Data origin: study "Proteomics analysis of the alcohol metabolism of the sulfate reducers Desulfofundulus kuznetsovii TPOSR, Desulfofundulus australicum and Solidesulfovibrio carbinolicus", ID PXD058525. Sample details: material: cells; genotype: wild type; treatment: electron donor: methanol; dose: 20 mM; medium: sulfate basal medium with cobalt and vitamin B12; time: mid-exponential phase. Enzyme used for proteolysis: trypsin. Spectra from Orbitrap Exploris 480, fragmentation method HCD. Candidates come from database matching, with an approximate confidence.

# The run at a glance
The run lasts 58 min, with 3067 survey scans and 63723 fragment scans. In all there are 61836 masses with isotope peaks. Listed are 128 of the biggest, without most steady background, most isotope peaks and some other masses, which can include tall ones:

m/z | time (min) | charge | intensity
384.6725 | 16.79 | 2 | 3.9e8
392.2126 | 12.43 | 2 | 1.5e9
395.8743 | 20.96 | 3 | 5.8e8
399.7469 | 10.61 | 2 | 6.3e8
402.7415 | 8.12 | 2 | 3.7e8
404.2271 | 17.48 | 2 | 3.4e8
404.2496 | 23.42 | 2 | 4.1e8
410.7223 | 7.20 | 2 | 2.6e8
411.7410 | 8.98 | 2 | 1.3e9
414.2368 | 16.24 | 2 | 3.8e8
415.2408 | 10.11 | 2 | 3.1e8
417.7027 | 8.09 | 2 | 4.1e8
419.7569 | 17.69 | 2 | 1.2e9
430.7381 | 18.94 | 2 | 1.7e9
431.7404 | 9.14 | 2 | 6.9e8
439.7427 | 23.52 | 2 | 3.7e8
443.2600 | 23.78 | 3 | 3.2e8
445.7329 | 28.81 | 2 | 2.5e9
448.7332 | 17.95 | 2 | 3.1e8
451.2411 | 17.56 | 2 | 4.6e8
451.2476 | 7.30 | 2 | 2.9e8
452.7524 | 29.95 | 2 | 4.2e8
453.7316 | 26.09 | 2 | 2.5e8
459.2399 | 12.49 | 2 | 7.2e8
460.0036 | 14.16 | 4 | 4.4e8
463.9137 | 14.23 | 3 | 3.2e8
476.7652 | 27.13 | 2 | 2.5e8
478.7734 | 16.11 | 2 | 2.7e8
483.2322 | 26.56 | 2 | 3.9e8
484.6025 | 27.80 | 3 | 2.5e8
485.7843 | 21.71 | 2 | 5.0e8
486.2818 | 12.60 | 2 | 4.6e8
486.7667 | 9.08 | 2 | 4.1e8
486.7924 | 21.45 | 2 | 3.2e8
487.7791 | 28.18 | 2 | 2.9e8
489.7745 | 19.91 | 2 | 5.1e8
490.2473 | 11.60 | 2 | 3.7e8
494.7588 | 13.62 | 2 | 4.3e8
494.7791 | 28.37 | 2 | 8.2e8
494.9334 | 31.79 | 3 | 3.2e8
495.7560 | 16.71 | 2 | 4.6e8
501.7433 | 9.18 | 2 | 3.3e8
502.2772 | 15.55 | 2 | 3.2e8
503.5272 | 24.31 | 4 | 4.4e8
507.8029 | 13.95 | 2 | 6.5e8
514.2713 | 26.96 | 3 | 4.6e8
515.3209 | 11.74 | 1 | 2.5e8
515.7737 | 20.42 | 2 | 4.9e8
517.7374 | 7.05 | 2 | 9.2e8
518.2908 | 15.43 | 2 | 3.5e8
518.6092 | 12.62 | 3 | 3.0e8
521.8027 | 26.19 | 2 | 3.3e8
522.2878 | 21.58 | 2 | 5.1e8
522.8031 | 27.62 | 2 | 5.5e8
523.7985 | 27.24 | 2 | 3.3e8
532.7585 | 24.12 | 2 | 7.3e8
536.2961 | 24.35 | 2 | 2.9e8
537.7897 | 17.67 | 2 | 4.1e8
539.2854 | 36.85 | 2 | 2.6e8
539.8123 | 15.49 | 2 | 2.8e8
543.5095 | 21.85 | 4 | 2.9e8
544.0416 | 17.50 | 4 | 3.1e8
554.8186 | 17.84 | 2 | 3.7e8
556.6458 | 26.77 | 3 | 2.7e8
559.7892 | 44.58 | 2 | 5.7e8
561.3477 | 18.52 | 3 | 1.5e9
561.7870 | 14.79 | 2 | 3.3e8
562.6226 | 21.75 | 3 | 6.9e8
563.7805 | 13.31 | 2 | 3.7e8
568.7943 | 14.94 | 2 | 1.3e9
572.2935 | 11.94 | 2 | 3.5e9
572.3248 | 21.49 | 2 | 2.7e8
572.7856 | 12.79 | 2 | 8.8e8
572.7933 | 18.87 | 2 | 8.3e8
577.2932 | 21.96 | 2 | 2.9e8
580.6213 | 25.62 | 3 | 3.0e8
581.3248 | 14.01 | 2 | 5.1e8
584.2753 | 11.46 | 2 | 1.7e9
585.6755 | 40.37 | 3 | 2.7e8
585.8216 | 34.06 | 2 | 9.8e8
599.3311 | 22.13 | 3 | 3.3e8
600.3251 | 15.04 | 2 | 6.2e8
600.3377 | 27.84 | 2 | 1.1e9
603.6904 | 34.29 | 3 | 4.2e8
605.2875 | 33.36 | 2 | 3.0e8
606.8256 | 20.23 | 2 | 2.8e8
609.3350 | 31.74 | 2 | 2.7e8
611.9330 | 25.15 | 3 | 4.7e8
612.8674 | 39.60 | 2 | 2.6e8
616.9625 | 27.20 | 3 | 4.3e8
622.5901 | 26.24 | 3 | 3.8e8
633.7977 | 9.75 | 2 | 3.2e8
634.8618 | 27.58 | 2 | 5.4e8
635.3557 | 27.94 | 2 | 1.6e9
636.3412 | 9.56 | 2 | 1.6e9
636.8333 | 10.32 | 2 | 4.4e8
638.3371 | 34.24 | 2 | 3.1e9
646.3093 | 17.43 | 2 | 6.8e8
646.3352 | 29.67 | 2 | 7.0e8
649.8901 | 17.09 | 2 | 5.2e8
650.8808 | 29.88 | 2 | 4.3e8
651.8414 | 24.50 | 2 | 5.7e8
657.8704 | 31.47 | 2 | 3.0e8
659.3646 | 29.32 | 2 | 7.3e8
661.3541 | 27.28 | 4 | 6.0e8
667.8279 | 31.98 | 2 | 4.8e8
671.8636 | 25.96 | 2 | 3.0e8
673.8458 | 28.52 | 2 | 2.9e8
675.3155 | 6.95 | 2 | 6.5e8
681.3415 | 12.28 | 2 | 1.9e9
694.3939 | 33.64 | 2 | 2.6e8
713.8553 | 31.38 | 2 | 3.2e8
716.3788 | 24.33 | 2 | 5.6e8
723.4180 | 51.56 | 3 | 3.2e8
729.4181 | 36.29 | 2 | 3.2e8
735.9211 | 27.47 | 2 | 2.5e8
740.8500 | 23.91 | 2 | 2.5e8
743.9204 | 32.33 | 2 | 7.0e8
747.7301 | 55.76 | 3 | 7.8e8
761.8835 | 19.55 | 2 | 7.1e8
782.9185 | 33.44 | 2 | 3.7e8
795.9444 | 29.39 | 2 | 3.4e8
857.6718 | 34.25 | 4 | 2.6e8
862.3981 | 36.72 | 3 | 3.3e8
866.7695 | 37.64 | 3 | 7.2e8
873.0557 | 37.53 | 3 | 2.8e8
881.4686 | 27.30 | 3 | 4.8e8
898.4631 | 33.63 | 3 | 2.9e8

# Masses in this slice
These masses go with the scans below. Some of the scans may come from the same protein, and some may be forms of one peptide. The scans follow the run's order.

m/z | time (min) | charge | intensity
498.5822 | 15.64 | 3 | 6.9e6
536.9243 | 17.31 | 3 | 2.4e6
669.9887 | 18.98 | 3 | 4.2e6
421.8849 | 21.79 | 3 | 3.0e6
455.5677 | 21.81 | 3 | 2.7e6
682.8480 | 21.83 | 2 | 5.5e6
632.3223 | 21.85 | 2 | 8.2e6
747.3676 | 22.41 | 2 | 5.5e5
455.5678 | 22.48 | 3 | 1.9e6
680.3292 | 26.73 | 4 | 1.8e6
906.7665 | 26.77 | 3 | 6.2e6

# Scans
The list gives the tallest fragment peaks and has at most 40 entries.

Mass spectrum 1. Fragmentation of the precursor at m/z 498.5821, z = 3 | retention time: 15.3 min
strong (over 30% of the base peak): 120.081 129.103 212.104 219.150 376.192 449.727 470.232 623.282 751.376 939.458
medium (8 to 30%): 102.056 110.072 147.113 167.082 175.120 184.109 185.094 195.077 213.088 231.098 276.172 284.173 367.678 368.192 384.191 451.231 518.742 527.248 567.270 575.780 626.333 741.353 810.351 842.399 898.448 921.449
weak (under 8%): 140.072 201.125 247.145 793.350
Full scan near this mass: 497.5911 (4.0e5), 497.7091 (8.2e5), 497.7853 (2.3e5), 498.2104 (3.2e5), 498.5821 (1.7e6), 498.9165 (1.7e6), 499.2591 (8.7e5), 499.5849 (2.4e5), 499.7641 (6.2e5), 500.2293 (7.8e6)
Fragment annotation: 147.11 [y1] | 284.17 [y2] | 626.33 [y5] | 741.35 [y6] | 842.40 [y7] | 939.46 [y8] | 470.23 [y8^2] | 527.25 [y9^2] | 575.78 [y10^2] | 384.19 [y10^3] | 231.10 [b2] | 129.10 [y1-H2O] | 921.45 [y8-H2O] | 518.74 [y9-NH3^2] | 567.27 [y10-NH3^2] | 213.09 [b2-H2O] | 102.06 [a1] | 110.07 [imm H]
Likeliest peptide: ETIPNPTDENVHK
Estimated confidence: firm, 99%

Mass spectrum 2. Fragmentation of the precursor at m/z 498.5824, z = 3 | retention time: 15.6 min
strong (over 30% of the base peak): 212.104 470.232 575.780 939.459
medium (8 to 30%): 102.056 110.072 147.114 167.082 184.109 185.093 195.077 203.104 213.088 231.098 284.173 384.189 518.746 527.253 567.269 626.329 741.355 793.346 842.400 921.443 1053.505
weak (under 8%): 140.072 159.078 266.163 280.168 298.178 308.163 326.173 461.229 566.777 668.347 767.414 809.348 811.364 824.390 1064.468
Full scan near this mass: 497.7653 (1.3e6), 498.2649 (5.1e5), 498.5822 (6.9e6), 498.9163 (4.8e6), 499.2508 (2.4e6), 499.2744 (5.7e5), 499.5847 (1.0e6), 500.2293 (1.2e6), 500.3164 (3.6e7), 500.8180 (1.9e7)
Same precursor as scan 1 and at about the same time. Shared peaks include scan 1's y5, y6, y7, y8, y8^2, y9^2, y10^2 and y10^3.
Fragment annotation: 147.11 [y1] | 284.17 [y2] | 626.33 [y5] | 741.36 [y6] | 842.40 [y7] | 939.46 [y8] | 470.23 [y8^2] | 1053.51 [y9] | 527.25 [y9^2] | 575.78 [y10^2] | 384.19 [y10^3] | 231.10 [b2] | 266.16 [y2-H2O] | 824.39 [y7-H2O] | 921.44 [y8-H2O] | 461.23 [y8-H2O^2] | 518.75 [y9-NH3^2] | 566.78 [y10-H2O^2] | 567.27 [y10-NH3^2] | 213.09 [b2-H2O] | 326.17 [b3-H2O] | 102.06 [a1] | 203.10 [a2] | 184.11 [int PN-CO] | 212.10 [int PN] | 110.07 [imm H]
Likeliest peptide: ETIPNPTDENVHK
Estimated confidence: firm, 99%

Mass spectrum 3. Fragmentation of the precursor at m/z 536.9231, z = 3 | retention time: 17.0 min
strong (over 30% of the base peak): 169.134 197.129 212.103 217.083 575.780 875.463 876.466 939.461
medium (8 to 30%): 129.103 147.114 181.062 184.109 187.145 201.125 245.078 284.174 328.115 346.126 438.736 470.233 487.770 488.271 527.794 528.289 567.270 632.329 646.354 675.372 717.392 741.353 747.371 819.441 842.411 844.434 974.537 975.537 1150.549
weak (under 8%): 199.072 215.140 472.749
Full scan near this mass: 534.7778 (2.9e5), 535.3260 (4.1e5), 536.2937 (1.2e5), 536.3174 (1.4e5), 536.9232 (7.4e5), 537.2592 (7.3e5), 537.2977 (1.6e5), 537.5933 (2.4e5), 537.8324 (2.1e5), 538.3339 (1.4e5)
Relative to scan 2, this peptide measures about 115.02 Da heavier. Shared peaks include scan 2's y1, y2, y6, y7, y8, y8^2 and y10^2. Moved by the same mass: scan 2's b2 to 346.13 (b3 here).
Fragment annotation: 147.11 [y1] | 284.17 [y2] | 741.35 [y6] | 842.41 [y7] | 939.46 [y8] | 470.23 [y8^2] | 1150.55 [y10] | 575.78 [y10^2] | 632.33 [y11^2] | 747.37 [y13^2] | 245.08 [b2] | 346.13 [b3] | 129.10 [y1-H2O] | 567.27 [y10-NH3^2] | 328.12 [b3-H2O] | 217.08 [a2]
Likeliest peptide: DETIPNPTDENVHK
Estimated confidence: firm, 99%

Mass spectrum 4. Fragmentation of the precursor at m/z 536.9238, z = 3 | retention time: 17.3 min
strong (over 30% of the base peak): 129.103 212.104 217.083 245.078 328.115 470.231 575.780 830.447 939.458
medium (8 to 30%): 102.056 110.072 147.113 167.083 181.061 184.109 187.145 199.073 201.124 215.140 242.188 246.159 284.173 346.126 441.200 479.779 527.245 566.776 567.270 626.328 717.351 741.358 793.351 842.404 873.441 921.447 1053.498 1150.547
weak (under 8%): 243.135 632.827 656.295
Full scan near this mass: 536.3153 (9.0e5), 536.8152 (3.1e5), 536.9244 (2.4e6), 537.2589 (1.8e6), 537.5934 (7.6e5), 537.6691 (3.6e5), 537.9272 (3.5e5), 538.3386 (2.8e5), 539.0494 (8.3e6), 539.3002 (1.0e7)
Same precursor as scan 3 and at about the same time. Shared peaks include scan 3's y1, y2, y6, y7, y8, y8^2, y10 and y10^2.
Fragment annotation: 147.11 [y1] | 284.17 [y2] | 626.33 [y5] | 741.36 [y6] | 842.40 [y7] | 939.46 [y8] | 470.23 [y8^2] | 1053.50 [y9] | 1150.55 [y10] | 575.78 [y10^2] | 245.08 [b2] | 346.13 [b3] | 129.10 [y1-H2O] | 921.45 [y8-H2O] | 566.78 [y10-H2O^2] | 567.27 [y10-NH3^2] | 328.12 [b3-H2O] | 441.20 [b4-H2O] | 217.08 [a2] | 184.11 [int PN-CO] | 187.15 [int TI-CO] | 212.10 [int PN] | 215.14 [int TI] | 656.30 [int PTDENV] | 102.06 [imm E] | 110.07 [imm H]
Likeliest peptide: DETIPNPTDENVHK
Estimated confidence: firm, 99%

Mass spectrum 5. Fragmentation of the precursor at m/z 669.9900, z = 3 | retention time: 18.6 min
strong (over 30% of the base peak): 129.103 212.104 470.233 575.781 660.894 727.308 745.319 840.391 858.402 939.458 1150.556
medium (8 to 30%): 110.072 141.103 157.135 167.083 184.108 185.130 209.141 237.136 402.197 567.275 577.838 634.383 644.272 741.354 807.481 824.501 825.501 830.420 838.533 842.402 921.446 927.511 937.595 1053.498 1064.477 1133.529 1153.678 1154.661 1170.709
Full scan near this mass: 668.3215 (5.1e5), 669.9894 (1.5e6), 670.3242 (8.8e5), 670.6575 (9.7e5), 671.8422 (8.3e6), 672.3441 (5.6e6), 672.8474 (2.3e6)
Compared with scan 4, this peptide measures about 399.20 Da heavier. Shared peaks include scan 4's y6, y7, y8, y8^2, y9, y10 and y10^2. Shifted by that mass: that scan's b2 to 644.27 (b5 here), b3 to 745.32 (b6 here).
Fragment annotation: 741.35 [y6] | 842.40 [y7] | 939.46 [y8] | 470.23 [y8^2] | 1053.50 [y9] | 1150.56 [y10] | 575.78 [y10^2] | 237.14 [b2] | 644.27 [b5] | 745.32 [b6] | 858.40 [b7] | 129.10 [y1-H2O] | 921.45 [y8-H2O] | 1133.53 [y10-NH3] | 727.31 [b6-H2O] | 840.39 [b7-H2O] | 209.14 [a2] | 184.11 [int PN-CO] | 212.10 [int PN] | 110.07 [imm H]
Likeliest peptide: HVYDETIPNPTDENVHK
Estimated confidence: firm, 99%

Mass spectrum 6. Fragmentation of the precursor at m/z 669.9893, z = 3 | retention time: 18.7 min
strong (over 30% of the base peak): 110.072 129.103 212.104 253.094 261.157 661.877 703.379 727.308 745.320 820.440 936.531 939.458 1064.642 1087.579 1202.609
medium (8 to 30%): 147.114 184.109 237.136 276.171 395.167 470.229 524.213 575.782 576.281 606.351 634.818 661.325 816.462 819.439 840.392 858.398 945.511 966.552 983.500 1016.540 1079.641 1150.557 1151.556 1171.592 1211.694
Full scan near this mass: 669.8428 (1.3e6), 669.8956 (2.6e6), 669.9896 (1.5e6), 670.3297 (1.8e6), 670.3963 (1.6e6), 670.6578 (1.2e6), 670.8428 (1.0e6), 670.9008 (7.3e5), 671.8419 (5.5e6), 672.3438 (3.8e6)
The same precursor as scan 5 and at about the same time. The peaks in common include that scan's b2, b6, b7, y8, y8^2, y10 and y10^2.
Fragment annotation: 147.11 [y1] | 939.46 [y8] | 470.23 [y8^2] | 1150.56 [y10] | 575.78 [y10^2] | 237.14 [b2] | 745.32 [b6] | 858.40 [b7] | 129.10 [y1-H2O] | 727.31 [b6-H2O] | 840.39 [b7-H2O] | 110.07 [imm H] | 576.28 [y10^2 iso1] | 1151.56 [y10 iso1]
Likeliest peptide: HVYDETIPNPTDENVHK
Estimated confidence: good, 90%

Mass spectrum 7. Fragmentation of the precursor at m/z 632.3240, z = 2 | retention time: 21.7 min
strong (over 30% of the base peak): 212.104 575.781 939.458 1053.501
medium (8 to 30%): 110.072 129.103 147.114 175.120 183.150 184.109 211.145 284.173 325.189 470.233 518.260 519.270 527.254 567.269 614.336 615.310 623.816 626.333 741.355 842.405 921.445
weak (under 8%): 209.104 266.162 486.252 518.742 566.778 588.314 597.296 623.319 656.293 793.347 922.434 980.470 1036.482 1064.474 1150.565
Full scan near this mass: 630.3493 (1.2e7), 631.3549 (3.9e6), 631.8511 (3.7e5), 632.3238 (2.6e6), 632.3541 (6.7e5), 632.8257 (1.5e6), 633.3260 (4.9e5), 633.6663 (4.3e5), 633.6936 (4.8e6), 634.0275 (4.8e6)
Relative to scan 1, the neutral mass is about 230.09 Da lighter. Recurring here: scan 1's y2, y5, y6, y7, y8, y8^2, y9^2 and y10^2.
Fragment annotation: 147.11 [y1] | 284.17 [y2] | 626.33 [y5] | 741.36 [y6] | 842.41 [y7] | 939.46 [y8] | 470.23 [y8^2] | 1053.50 [y9] | 527.25 [y9^2] | 1150.57 [y10] | 575.78 [y10^2] | 211.15 [b2] | 325.19 [b3] | 980.47 [b9] | 129.10 [y1-H2O] | 266.16 [y2-H2O] | 921.45 [y8-H2O] | 922.43 [y8-NH3] | 1036.48 [y9-NH3] | 518.74 [y9-NH3^2] | 566.78 [y10-H2O^2] | 567.27 [y10-NH3^2] | 183.15 [a2] | 623.32 [precursor-H2O^2] | 623.82 [precursor-NH3^2] | 184.11 [int PN-CO] | 212.10 [int PN] | 656.29 [int PTDENV] | 110.07 [imm H]
Likeliest peptide: IPNPTDENVHK
Estimated confidence: firm, 99%

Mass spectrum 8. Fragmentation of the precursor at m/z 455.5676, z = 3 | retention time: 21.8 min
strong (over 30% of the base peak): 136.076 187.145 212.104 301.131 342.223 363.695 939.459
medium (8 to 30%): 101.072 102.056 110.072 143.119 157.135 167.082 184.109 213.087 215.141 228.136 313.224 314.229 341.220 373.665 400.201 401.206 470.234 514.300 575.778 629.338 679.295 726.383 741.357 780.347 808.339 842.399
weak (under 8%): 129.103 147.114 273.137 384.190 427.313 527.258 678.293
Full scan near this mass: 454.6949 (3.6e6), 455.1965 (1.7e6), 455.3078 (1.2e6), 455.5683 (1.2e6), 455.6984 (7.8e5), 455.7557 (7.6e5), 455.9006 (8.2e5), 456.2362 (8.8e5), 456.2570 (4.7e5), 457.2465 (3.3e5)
Relative to scan 7, the neutral mass is about 101.05 Da heavier. Recurring here: that scan's y1, y6, y7, y8, y8^2, y9^2 and y10^2.
Fragment annotation: 147.11 [y1] | 741.36 [y6] | 842.40 [y7] | 939.46 [y8] | 470.23 [y8^2] | 527.26 [y9^2] | 575.78 [y10^2] | 384.19 [y10^3] | 215.14 [b2] | 129.10 [y1-H2O] | 187.15 [a2] | 102.06 [imm E] | 110.07 [imm H]
Likeliest peptide: TIPNPTDENVHK
Estimated confidence: firm, 99%

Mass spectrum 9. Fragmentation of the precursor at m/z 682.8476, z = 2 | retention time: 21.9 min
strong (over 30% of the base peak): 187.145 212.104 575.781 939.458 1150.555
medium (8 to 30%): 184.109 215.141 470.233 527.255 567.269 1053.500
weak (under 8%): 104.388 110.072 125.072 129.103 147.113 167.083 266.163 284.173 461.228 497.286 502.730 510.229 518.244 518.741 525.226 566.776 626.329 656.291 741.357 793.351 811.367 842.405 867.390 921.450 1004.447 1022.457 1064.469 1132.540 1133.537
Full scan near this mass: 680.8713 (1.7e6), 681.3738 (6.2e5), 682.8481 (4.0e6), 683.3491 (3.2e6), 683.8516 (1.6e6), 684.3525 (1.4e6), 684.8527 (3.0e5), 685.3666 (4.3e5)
The same neutral mass as scan 8, at another charge and at about the same time. The peaks in common include that scan's b2, y1, y6, y7, y8, y8^2, y9^2 and y10^2.
Fragment annotation: 147.11 [y1] | 284.17 [y2] | 497.29 [y4] | 626.33 [y5] | 741.36 [y6] | 842.41 [y7] | 939.46 [y8] | 470.23 [y8^2] | 1053.50 [y9] | 527.26 [y9^2] | 1150.56 [y10] | 575.78 [y10^2] | 215.14 [b2] | 129.10 [y1-H2O] | 266.16 [y2-H2O] | 921.45 [y8-H2O] | 461.23 [y8-H2O^2] | 518.24 [y9-H2O^2] | 518.74 [y9-NH3^2] | 1132.54 [y10-H2O] | 1133.54 [y10-NH3] | 566.78 [y10-H2O^2] | 567.27 [y10-NH3^2] | 187.15 [a2] | 184.11 [int PN-CO] | 212.10 [int PN] | 656.29 [int PTDENV] | 110.07 [imm H]
Likeliest peptide: TIPNPTDENVHK
Estimated confidence: firm, 99%

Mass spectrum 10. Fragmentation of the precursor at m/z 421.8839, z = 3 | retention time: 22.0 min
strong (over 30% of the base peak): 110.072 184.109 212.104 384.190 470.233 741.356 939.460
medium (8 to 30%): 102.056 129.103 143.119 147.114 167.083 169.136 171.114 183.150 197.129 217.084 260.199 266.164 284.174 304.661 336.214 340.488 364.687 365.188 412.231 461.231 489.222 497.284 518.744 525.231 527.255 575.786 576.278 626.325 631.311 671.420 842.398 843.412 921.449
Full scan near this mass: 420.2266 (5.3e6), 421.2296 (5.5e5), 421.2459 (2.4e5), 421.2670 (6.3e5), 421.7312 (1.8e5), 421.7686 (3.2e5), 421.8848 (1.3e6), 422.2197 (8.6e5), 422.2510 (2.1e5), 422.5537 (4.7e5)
Same neutral mass as scan 7, in a different charge state and at about the same time. Shared peaks include that scan's y2, y5, y6, y7, y8, y8^2, y9^2 and y10^2.
Fragment annotation: 147.11 [y1] | 284.17 [y2] | 497.28 [y4] | 626.33 [y5] | 741.36 [y6] | 842.40 [y7] | 939.46 [y8] | 470.23 [y8^2] | 527.26 [y9^2] | 575.79 [y10^2] | 384.19 [y10^3] | 129.10 [y1-H2O] | 266.16 [y2-H2O] | 304.66 [y5-H2O^2] | 921.45 [y8-H2O] | 461.23 [y8-H2O^2] | 518.74 [y9-NH3^2] | 183.15 [a2] | 184.11 [int PN-CO] | 212.10 [int PN] | 217.08 [int TD] | 525.23 [int PNPTD] | 102.06 [imm E] | 110.07 [imm H]
Likeliest peptide: IPNPTDENVHK
Estimated confidence: firm, 99%

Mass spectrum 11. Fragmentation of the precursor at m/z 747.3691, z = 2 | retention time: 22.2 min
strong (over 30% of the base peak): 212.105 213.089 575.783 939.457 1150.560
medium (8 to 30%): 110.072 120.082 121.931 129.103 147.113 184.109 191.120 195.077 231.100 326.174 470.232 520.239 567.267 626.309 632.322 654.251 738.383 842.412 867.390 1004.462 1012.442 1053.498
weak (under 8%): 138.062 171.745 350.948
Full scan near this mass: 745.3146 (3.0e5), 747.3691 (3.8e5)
Same neutral mass as scan 1, in a different charge state, but 7 min later. Recurring here: scan 1's b2, y1, y7, y8, y8^2 and y10^2.
Fragment annotation: 147.11 [y1] | 842.41 [y7] | 939.46 [y8] | 470.23 [y8^2] | 1053.50 [y9] | 1150.56 [y10] | 575.78 [y10^2] | 632.32 [y11^2] | 231.10 [b2] | 129.10 [y1-H2O] | 567.27 [y10-NH3^2] | 213.09 [b2-H2O] | 326.17 [b3-H2O] | 184.11 [int PN-CO] | 212.11 [int PN] | 110.07 [imm H]
Likeliest peptide: ETIPNPTDENVHK
Estimated confidence: firm, 99%

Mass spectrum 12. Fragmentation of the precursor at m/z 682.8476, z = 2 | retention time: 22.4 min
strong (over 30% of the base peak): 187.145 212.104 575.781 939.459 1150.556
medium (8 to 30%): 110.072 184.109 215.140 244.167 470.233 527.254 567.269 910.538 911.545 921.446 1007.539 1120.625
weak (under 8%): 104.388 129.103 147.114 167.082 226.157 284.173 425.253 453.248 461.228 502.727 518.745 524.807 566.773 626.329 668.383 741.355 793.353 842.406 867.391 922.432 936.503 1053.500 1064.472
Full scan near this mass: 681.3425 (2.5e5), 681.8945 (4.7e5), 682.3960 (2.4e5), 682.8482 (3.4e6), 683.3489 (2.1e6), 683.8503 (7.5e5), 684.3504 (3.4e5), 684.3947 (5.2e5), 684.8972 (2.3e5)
The same precursor as scan 9. Shared peaks include that scan's y6, y7, y8, y8^2, y9, y9^2, y10 and y10^2.
Fragment annotation: 147.11 [y1] | 284.17 [y2] | 626.33 [y5] | 741.36 [y6] | 842.41 [y7] | 939.46 [y8] | 470.23 [y8^2] | 1053.50 [y9] | 527.25 [y9^2] | 1150.56 [y10] | 575.78 [y10^2] | 215.14 [b2] | 129.10 [y1-H2O] | 921.45 [y8-H2O] | 922.43 [y8-NH3] | 461.23 [y8-H2O^2] | 518.75 [y9-NH3^2] | 566.77 [y10-H2O^2] | 567.27 [y10-NH3^2] | 187.15 [a2] | 184.11 [int PN-CO] | 212.10 [int PN] | 110.07 [imm H]
Likeliest peptide: TIPNPTDENVHK
Estimated confidence: firm, 99%

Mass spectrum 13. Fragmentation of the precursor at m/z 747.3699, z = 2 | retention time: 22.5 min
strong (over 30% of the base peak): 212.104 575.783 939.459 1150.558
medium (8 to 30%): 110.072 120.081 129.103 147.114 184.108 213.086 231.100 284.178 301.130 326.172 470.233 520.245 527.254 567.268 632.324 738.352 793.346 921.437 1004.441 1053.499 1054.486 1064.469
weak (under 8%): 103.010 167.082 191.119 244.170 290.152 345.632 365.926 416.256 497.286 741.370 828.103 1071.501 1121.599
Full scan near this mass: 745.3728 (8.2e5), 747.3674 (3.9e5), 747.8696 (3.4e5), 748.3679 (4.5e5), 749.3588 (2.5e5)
The same neutral mass as scan 2, at another charge, but 7 min later. Shared peaks include scan 2's b2, y1, y8, y8^2, y9, y9^2 and y10^2.
Fragment annotation: 147.11 [y1] | 497.29 [y4] | 939.46 [y8] | 470.23 [y8^2] | 1053.50 [y9] | 527.25 [y9^2] | 1150.56 [y10] | 575.78 [y10^2] | 632.32 [y11^2] | 231.10 [b2] | 129.10 [y1-H2O] | 567.27 [y10-NH3^2] | 213.09 [b2-H2O] | 326.17 [b3-H2O] | 184.11 [int PN-CO] | 212.10 [int PN] | 110.07 [imm H]
Likeliest peptide: ETIPNPTDENVHK
Estimated confidence: firm, 99%

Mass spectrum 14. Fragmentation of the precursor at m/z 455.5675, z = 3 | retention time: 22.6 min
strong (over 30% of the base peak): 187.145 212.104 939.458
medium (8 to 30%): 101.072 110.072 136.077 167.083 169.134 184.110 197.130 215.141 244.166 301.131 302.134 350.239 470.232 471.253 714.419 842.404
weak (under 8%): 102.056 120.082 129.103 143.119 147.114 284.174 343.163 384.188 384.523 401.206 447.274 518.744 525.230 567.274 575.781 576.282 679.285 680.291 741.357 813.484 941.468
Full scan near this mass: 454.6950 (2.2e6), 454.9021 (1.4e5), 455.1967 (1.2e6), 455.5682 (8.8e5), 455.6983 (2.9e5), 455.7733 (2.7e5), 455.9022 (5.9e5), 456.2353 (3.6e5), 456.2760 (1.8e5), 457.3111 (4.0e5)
Same neutral mass as scan 9, in a different charge state. The peaks in common include scan 9's b2, y1, y2, y6, y7, y8, y8^2 and y10^2.
Fragment annotation: 147.11 [y1] | 284.17 [y2] | 741.36 [y6] | 842.40 [y7] | 939.46 [y8] | 470.23 [y8^2] | 575.78 [y10^2] | 384.19 [y10^3] | 215.14 [b2] | 129.10 [y1-H2O] | 518.74 [y9-NH3^2] | 197.13 [b2-H2O] | 187.15 [a2] | 184.11 [int PN-CO] | 212.10 [int PN] | 343.16 [int ENV] | 525.23 [int PNPTD] | 102.06 [imm E] | 110.07 [imm H] | 384.52 [y10^3 iso1] | 576.28 [y10^2 iso1]
Likeliest peptide: TIPNPTDENVHK
Estimated confidence: firm, 99%

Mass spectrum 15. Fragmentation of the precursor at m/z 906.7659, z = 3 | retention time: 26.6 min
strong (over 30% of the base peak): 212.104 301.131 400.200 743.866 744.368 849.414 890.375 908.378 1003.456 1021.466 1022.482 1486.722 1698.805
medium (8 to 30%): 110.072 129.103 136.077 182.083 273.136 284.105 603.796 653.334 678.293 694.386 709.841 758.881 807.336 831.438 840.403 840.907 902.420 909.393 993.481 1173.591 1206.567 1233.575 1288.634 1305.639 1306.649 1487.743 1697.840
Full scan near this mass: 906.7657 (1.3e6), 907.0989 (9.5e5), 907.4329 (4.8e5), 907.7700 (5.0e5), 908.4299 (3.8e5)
Fragment annotation: 182.08 [y1] | 694.39 [y6] | 831.44 [y7] | 1173.59 [y10] | 1288.63 [y11] | 1486.72 [y13] | 743.87 [y13^2] | 1697.84 [y15] | 849.41 [y15^2] | 301.13 [b2] | 400.20 [b3] | 678.29 [b5] | 807.34 [b6] | 908.38 [b7] | 1021.47 [b8] | 840.40 [y15-H2O^2] | 840.91 [y15-NH3^2] | 890.38 [b7-H2O] | 1003.46 [b8-H2O] | 273.14 [a2] | 212.10 [int PN] | 110.07 [imm H] | 136.08 [imm Y] | 744.37 [y13^2 iso1]
Likeliest peptide: YHVYDETIPNPTDENVHKGVEVY
Estimated confidence: firm, 99%

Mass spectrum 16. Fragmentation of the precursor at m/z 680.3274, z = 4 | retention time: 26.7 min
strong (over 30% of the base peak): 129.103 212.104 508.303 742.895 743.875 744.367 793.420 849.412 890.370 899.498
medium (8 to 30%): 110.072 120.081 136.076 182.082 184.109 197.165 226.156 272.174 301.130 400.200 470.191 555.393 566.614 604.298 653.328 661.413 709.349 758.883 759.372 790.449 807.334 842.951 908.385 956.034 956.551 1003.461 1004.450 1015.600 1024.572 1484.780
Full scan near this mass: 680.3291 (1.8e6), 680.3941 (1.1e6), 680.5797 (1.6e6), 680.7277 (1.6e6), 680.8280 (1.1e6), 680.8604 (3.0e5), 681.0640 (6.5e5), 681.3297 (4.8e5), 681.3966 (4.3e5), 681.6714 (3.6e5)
Same neutral mass as scan 15, in a different charge state and at about the same time. The peaks in common include that scan's b2, b3, b6, b7, y1 and y15^2.
Fragment annotation: 182.08 [y1] | 849.41 [y15^2] | 566.61 [y15^3] | 301.13 [b2] | 400.20 [b3] | 807.33 [b6] | 908.39 [b7] | 890.37 [b7-H2O] | 1003.46 [b8-H2O] | 1004.45 [b17-NH3^2] | 110.07 [imm H] | 136.08 [imm Y]
Likeliest peptide: YHVYDETIPNPTDENVHKGVEVY
Estimated confidence: good, 90%

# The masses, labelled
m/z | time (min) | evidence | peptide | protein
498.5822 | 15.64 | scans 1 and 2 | ETIPNPTDENVHK | L-threonine dehydrogenase (A0A4P6HFU0)
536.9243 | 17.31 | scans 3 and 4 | DETIPNPTDENVHK | L-threonine dehydrogenase (A0A4P6HFU0)
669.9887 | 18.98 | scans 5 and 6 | HVYDETIPNPTDENVHK | L-threonine dehydrogenase (A0A4P6HFU0)
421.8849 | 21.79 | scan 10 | IPNPTDENVHK | L-threonine dehydrogenase (A0A4P6HFU0)
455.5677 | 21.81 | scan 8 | TIPNPTDENVHK | L-threonine dehydrogenase (A0A4P6HFU0)
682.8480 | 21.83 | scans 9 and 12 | TIPNPTDENVHK | L-threonine dehydrogenase (A0A4P6HFU0)
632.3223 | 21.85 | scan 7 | IPNPTDENVHK | L-threonine dehydrogenase (A0A4P6HFU0)
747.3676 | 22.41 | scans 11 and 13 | ETIPNPTDENVHK | L-threonine dehydrogenase (A0A4P6HFU0)
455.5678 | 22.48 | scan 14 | TIPNPTDENVHK | L-threonine dehydrogenase (A0A4P6HFU0)
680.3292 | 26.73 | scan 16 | YHVYDETIPNPTDENVHKGVEVY | L-threonine dehydrogenase (A0A4P6HFU0)
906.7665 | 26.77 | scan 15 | YHVYDETIPNPTDENVHKGVEVY | L-threonine dehydrogenase (A0A4P6HFU0)

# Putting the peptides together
- Scans 1, 2, 3, 4, 5, 6, 7, 8, 9, 10, 11, 12, 13, 14, 15 and 16: 6 peptides of L-threonine dehydrogenase (C3Y92_00550, A0A4P6HFU0, Solidesulfovibrio carbinolicus). These scans cover residues 66-88 of its 393 residues.